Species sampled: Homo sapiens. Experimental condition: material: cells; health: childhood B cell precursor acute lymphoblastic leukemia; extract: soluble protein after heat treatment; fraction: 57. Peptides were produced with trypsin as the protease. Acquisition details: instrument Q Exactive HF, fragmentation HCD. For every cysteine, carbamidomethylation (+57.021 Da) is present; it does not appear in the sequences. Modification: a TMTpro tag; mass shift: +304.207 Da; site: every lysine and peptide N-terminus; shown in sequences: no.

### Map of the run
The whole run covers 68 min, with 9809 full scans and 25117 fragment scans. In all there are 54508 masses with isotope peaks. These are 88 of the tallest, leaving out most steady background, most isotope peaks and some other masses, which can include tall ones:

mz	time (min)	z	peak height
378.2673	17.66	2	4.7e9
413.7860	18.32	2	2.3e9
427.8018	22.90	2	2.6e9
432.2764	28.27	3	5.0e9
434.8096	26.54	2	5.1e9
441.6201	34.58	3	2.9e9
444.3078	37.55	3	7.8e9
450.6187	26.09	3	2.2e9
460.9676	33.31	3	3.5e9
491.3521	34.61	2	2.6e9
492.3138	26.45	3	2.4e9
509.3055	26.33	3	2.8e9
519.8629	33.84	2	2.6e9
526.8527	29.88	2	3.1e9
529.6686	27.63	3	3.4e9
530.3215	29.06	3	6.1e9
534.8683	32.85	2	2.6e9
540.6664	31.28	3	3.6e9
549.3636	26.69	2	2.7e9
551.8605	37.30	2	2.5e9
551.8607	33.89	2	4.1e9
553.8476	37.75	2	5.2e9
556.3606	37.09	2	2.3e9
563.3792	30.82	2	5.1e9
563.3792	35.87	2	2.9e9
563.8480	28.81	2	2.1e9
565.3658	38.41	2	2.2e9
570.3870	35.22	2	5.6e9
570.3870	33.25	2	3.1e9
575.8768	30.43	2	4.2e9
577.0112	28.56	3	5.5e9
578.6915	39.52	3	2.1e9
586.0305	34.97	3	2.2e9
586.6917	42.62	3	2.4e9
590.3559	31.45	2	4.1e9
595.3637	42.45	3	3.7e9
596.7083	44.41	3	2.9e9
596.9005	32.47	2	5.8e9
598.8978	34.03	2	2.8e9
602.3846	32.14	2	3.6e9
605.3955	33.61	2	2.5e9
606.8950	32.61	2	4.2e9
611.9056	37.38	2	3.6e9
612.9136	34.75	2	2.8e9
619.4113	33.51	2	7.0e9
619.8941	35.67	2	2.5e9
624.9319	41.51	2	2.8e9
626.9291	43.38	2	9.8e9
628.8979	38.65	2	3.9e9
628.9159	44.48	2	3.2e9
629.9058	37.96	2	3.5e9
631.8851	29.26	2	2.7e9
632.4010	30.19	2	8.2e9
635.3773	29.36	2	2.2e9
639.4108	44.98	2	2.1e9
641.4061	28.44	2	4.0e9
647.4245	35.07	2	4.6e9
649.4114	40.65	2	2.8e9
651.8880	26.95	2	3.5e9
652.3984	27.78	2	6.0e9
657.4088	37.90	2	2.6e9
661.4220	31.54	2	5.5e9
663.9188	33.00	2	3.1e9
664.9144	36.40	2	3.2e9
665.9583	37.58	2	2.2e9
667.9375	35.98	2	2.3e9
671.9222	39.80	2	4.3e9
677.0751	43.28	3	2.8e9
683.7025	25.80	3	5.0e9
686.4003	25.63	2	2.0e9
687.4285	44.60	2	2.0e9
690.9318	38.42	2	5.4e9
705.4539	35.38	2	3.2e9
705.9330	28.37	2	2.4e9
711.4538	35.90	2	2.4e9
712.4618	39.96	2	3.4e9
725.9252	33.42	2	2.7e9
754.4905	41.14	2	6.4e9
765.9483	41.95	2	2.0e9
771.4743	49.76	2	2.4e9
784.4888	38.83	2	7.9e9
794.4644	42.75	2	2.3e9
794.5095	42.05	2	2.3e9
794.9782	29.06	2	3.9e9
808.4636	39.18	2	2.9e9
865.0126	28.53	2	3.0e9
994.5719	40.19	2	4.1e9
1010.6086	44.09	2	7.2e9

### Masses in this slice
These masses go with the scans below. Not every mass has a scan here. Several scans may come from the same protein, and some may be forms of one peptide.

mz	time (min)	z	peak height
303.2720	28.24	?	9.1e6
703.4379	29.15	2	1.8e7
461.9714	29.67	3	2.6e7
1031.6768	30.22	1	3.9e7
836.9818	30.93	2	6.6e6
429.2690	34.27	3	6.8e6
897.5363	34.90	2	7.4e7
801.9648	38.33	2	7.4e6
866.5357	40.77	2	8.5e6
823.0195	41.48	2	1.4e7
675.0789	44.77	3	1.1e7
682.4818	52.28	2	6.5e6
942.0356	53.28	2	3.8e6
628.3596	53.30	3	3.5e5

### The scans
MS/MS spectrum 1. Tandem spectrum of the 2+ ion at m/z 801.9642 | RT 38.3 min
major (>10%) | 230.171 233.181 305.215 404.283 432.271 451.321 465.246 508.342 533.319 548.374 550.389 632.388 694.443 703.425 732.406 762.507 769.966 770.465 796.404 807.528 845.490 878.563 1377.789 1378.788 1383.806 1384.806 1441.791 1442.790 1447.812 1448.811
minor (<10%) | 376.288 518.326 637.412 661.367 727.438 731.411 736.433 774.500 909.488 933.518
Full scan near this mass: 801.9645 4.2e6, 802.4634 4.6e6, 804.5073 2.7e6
Marked peaks: 305.215 = tag ion | 451.321 = y1 | 465.246 = b1 | 550.389 = y2 | 661.367 = b3-CH4SO | 694.443 = y4 | 732.406 = b4-CH4SO | 769.966 = precursor-CH4SO²⁺ | 770.465 = precursor-CH4SO²⁺ M+1 | 796.404 = b4 | 807.528 = y5 | 845.490 = b5-CH4SO | 878.563 = y6 | 909.488 = b5
Leading candidate: CM(ox)LALGSVK
Estimated probability: 99%
Alternatives: none found

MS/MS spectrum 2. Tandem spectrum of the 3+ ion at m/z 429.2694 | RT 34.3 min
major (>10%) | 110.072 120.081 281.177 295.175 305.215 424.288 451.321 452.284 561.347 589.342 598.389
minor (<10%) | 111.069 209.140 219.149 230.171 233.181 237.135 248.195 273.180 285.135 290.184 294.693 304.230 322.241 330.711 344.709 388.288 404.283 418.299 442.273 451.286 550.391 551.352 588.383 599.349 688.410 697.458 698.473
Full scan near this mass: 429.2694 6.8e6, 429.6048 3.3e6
Marked peaks: no assignments
Leading candidate: no reliable match

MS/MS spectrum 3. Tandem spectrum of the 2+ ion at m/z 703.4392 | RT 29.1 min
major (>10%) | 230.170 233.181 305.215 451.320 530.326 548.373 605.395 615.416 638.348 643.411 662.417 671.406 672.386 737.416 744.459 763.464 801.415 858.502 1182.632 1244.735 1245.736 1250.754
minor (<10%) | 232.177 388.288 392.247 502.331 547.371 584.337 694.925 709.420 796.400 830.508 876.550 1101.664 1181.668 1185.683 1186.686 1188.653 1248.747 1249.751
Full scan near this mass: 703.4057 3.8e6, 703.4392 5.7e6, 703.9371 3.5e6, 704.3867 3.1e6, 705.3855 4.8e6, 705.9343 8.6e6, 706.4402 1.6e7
Marked peaks: 305.215 = tag ion | 451.320 = y1 | 502.331 = a2 | 530.326 = b2 | 548.373 = y2 | 615.416 = a3 | 643.411 = b3 | 662.417 = y3 | 694.925 = precursor-NH3²⁺ | 744.459 = b4 | 763.464 = y4 | 830.508 = a5 | 858.502 = b5 | 876.550 = y5
Leading candidate: PQITNPK
Estimated probability: 99%
Alternatives: none found

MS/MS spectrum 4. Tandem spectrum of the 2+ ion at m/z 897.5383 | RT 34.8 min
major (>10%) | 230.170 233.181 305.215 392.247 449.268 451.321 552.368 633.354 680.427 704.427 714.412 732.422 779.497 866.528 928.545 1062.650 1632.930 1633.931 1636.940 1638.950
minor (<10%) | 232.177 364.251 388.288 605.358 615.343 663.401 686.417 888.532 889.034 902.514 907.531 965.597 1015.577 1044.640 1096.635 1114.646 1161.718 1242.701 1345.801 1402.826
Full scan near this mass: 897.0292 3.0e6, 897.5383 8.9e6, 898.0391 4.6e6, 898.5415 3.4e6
Marked peaks: 305.215 = tag ion | 364.251 = a1 | 392.247 = b1 | 449.268 = b2 | 451.321 = y1 | 552.368 = y2 | 605.358 = a4 | 615.343 = b4-H2O | 633.354 = b4 | 663.401 = y3-NH3 | 680.427 = y3 | 704.427 = a5 | 714.412 = b5-H2O | 732.422 = b5 | 779.497 = y4 | 866.528 = y5 | 888.532 = precursor-H2O²⁺ | 889.034 = precursor-H2O²⁺ M+1 | 928.545 = b7 | 965.597 = y6 | 1015.577 = b8 | 1044.640 = y7-H2O | 1062.650 = y7 | 1096.635 = b9-H2O | 1114.646 = b9 | 1161.718 = y8 | 1242.701 = b10 | 1345.801 = y10 | 1402.826 = y11
Leading candidate: SGPSVPVSVQTK
Estimated probability: 99%
Alternatives: none found

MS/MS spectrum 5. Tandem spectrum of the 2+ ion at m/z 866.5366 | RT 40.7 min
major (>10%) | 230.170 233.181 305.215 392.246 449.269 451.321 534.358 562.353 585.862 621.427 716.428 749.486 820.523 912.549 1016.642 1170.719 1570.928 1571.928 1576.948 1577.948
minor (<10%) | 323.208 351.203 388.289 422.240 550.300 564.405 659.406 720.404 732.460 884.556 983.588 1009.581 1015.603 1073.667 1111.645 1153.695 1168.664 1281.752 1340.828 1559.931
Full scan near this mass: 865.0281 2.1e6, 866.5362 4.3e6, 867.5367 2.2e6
Marked peaks: 305.215 = tag ion | 351.203 = internal-PGPV | 392.246 = b1 | 422.240 = internal-PGPVA | 449.269 = b2 | 451.321 = y1 | 534.358 = a3 | 550.300 = internal-PGPVAQ | 562.353 = b3 | 564.405 = y2 | 585.862 = y9²⁺ | 621.427 = y3 | 659.406 = b4 | 716.428 = b5 | 732.460 = y4-NH3 | 749.486 = y4 | 820.523 = y5 | 884.556 = a7 | 912.549 = b7 | 983.588 = b8 | 1016.642 = y7 | 1073.667 = y8 | 1111.645 = b9 | 1153.695 = y9-NH3 | 1168.664 = b10 | 1170.719 = y9 | 1281.752 = b11 | 1340.828 = y11
Leading candidate: SGLPGPVAQGLK
Estimated probability: 99%
Alternatives: none found

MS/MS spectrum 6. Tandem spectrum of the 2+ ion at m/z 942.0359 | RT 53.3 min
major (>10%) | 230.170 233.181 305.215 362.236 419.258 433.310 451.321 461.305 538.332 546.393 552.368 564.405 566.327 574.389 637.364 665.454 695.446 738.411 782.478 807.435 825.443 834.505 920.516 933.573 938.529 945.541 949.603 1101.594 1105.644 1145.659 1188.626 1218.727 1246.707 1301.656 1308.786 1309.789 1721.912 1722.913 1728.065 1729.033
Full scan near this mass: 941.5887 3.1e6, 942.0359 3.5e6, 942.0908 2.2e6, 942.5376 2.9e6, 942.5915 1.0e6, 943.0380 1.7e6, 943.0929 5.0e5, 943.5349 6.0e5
Marked peaks: 305.215 = tag ion | 419.258 = b1 | 433.310 = y1-H2O | 451.321 = y1 | 538.332 = a2 | 546.393 = y2-H2O | 564.405 = y2 | 566.327 = b2 | 637.364 = b3 | 695.446 = y3 | 738.411 = b4 | 782.478 = y4 | 807.435 = b5-H2O | 825.443 = b5 | 920.516 = b6-H2O | 938.529 = b6 | 945.541 = y5 | 1101.594 = b7 | 1145.659 = y7 | 1188.626 = b8 | 1246.707 = y8 | 1301.656 = b9-H2O
Leading candidate: NFATSLYSMIK
Estimated probability: 99%
Alternatives: none found

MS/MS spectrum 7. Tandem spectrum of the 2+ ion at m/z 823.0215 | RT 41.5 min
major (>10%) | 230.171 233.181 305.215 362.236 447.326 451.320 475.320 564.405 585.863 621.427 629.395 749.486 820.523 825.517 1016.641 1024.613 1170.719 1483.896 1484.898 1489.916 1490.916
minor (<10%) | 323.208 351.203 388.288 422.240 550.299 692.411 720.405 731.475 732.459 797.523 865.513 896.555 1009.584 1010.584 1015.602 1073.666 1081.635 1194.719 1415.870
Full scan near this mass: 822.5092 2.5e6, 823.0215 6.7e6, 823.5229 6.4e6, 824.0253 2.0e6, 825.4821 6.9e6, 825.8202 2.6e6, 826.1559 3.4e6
Against scan 5, this peptide measures about 87.03 Da lighter. Shared peaks include scan 5's y2, y3, y4, y5, y7, y8, y9 and y9²⁺. Moved by the same mass: that scan's b2 to 362.236 (b1 here), b3 to 475.320 (b2 here), b5 to 629.395 (b4 here), b7 to 825.517 (b6 here), b8 to 896.555 (b7 here).
Marked peaks: 305.215 = tag ion | 351.203 = internal-PGPV | 362.236 = b1 | 422.240 = internal-PGPVA | 447.326 = a2 | 451.320 = y1 | 475.320 = b2 | 550.299 = internal-PGPVAQ | 564.405 = y2 | 585.863 = y9²⁺ | 621.427 = y3 | 629.395 = b4 | 731.475 = y4-H2O | 732.459 = y4-NH3 | 749.486 = y4 | 797.523 = a6 | 820.523 = y5 | 825.517 = b6 | 896.555 = b7 | 1016.641 = y7 | 1024.613 = b8 | 1073.666 = y8 | 1081.635 = b9 | 1170.719 = y9 | 1194.719 = b10
Leading candidate: GLPGPVAQGLK
Estimated probability: 99%
Alternatives: none found

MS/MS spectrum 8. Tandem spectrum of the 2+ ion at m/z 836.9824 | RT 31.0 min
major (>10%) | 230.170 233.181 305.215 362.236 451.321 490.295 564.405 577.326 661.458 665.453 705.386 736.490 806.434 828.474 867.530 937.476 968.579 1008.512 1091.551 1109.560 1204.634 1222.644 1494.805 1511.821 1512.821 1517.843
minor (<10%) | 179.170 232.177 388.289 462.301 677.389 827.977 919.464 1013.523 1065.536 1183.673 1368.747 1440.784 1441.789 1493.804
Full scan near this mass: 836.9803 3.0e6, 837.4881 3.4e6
Marked peaks: 305.215 = tag ion | 362.236 = b1 | 451.321 = y1 | 462.301 = a2 | 490.295 = b2 | 564.405 = y2 | 577.326 = b3 | 665.453 = y3 | 677.389 = a4 | 705.386 = b4 | 736.490 = y4 | 806.434 = b5 | 827.977 = precursor-H2O²⁺ | 828.474 = precursor-NH3²⁺ | 867.530 = y5 | 919.464 = b6-H2O | 937.476 = b6 | 968.579 = y6 | 1008.512 = b7 | 1091.551 = b8-H2O | 1109.560 = b8 | 1183.673 = y8 | 1204.634 = b9-H2O | 1222.644 = b9
Leading candidate: GQSQTMATLK
Estimated probability: 99%
Alternatives: none found

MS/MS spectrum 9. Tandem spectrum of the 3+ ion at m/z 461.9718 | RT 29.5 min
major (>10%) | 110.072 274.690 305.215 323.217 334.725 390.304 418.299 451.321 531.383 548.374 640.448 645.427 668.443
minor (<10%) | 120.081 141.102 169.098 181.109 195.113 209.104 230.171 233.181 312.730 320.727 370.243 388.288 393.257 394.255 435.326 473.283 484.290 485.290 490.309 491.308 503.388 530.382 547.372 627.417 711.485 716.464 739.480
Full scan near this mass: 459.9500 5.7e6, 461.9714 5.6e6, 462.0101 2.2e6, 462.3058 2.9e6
Marked peaks: 110.072 = imm(H) | 141.102 = internal-AP-CO | 169.098 = internal-AP | 181.109 = internal-HA-CO | 195.113 = internal-PP | 209.104 = internal-HA | 274.690 = y2²⁺ | 305.215 = tag ion | 323.217 = y3²⁺ | 334.725 = b3²⁺ | 370.243 = b4²⁺ | 390.304 = a1 | 418.299 = b1 | 451.321 = y1 | 503.388 = a2 | 531.383 = b2 | 548.374 = y2 | 627.417 = y3-H2O | 640.448 = a3 | 645.427 = y3 | 668.443 = b3 | 711.485 = a4 | 716.464 = y4 | 739.480 = b4
Leading candidate: LLHAPPK
Estimated probability: 99%
Alternatives: none found

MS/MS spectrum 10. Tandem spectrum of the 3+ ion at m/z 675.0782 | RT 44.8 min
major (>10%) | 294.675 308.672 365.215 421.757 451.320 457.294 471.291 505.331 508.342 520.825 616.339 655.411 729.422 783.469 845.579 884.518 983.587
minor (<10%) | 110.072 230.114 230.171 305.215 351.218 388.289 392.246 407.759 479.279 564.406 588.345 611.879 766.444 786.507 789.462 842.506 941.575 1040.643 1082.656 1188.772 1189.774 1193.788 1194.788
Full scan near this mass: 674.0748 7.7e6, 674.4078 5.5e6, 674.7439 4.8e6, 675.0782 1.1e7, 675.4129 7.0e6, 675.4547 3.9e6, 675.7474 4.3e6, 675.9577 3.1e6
Marked peaks: 110.072 = imm(H) | 230.114 = internal-TQ | 305.215 = tag ion | 308.672 = b3²⁺ | 365.215 = b4²⁺ | 392.246 = b1 | 421.757 = b5²⁺ | 451.320 = y1 | 471.291 = b6²⁺ | 479.279 = b2 | 508.342 = y2 | 520.825 = b7²⁺ | 588.345 = a3 | 611.879 = b9-H2O²⁺ | 616.339 = b3 | 655.411 = y3 | 729.422 = b4 | 766.444 = y4-NH3 | 783.469 = y4 | 842.506 = b5 | 884.518 = y5 | 941.575 = b6 | 983.587 = y6 | 1040.643 = b7 | 1082.656 = y7
Leading candidate: SSHILVVVTQFGK
Estimated probability: 99%
Alternatives: none found

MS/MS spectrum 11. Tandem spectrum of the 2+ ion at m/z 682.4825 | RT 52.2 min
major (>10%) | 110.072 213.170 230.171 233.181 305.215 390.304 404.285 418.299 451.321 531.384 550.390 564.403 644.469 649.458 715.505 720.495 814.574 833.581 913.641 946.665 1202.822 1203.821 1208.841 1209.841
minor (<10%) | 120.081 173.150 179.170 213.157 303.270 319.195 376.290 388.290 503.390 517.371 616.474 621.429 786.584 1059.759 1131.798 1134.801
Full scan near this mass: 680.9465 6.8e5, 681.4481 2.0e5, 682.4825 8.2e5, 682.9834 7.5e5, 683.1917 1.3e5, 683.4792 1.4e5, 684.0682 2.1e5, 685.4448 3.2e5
Marked peaks: 305.215 = tag ion | 390.304 = a1 | 418.299 = b1 | 451.321 = y1 | 503.390 = a2 | 531.384 = b2 | 550.390 = y2 | 616.474 = a3 | 644.469 = b3 | 649.458 = y3 | 715.505 = b4 | 720.495 = y4 | 786.584 = a5 | 814.574 = b5 | 833.581 = y5 | 913.641 = b6 | 946.665 = y6
Leading candidate: LLLAVVK
Estimated probability: 99%
Alternatives: none found

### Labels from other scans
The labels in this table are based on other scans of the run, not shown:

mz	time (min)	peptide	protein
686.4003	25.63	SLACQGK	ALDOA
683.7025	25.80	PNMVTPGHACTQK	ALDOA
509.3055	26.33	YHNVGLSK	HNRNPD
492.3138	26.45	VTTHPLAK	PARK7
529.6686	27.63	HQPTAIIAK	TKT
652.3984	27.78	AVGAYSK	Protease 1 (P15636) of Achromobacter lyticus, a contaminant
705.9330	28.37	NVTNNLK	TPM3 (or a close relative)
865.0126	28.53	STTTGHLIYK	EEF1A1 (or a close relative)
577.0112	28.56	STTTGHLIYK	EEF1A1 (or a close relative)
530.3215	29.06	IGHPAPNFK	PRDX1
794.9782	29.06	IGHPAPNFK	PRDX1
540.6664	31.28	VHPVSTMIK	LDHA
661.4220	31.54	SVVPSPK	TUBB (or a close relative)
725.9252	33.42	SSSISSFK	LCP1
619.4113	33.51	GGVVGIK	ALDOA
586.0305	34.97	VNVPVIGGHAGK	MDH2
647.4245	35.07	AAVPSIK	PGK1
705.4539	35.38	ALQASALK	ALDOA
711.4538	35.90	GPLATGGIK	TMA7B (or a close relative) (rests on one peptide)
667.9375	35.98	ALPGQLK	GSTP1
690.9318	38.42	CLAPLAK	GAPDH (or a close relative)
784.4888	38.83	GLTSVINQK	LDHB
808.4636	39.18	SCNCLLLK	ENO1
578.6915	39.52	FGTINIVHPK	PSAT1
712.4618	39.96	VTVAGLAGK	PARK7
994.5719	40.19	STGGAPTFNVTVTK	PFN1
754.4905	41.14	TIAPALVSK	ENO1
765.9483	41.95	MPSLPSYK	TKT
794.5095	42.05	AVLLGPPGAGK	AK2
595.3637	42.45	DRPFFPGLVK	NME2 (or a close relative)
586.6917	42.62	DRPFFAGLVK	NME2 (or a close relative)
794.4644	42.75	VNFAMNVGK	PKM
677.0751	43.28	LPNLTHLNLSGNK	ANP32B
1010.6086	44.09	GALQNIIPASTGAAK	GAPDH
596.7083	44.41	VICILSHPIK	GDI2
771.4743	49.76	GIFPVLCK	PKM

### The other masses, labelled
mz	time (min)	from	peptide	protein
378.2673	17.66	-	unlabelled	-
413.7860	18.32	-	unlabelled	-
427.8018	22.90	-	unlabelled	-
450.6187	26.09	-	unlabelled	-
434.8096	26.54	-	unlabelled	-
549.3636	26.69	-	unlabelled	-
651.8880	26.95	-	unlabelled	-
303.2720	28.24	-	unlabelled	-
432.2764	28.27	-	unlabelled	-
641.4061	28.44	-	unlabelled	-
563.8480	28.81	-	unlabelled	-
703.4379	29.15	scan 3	PQITNPK	WBP11
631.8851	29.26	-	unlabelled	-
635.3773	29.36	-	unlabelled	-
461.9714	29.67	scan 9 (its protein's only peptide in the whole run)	LLHAPPK	FIBP (rests on one peptide)
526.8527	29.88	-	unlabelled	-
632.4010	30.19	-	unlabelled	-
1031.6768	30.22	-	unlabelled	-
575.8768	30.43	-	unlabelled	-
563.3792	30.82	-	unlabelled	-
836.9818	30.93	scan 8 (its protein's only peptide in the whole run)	GQSQTMATLK	CNPY4 (rests on one peptide)
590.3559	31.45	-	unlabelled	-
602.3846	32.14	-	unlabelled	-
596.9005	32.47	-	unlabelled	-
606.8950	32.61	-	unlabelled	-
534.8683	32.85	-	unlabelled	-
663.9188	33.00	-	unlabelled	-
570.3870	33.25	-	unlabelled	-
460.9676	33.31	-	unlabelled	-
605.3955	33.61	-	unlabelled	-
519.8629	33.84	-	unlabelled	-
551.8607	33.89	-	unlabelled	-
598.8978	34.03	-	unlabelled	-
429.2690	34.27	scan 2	unlabelled	-
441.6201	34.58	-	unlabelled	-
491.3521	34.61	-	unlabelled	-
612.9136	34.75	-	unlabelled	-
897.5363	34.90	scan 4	SGPSVPVSVQTK	WBP11
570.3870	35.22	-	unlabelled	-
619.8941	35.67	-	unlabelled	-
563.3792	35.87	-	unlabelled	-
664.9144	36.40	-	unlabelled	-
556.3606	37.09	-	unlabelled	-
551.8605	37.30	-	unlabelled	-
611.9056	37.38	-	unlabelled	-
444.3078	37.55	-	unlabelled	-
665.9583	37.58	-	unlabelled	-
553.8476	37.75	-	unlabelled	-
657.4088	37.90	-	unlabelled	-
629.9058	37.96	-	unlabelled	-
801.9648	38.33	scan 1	CM(ox)LALGSVK	IPO9
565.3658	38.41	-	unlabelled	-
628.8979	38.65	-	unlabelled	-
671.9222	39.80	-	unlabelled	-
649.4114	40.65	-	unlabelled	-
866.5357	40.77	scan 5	SGLPGPVAQGLK	IPO9
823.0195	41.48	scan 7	GLPGPVAQGLK	IPO9
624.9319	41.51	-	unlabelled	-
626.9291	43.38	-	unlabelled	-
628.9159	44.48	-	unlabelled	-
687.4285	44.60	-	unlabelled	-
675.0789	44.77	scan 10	SSHILVVVTQFGK	PSMG3
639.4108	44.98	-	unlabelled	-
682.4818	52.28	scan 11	LLLAVVK	ANXA5
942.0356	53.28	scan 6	NFATSLYSMIK	ANXA5
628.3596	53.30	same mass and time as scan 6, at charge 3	NFATSLYSMIK	ANXA5

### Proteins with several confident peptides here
- Scans 1, 5 and 7: 3 peptides of Importin-9 (IPO9, Q96P70). These scans cover residues 11-22 and 450-458 of its 1041 residues.
- Scans 3 and 4: 2 peptides of WW domain-binding protein 11 (WBP11, Q9Y2W2). These scans cover residues 566-572 and 615-626 of its 641 residues.
- Scans 6 and 11: 2 peptides of Annexin A5 (ANXA5, P08758). These scans cover residues 236-242 and 291-301 of its 320 residues.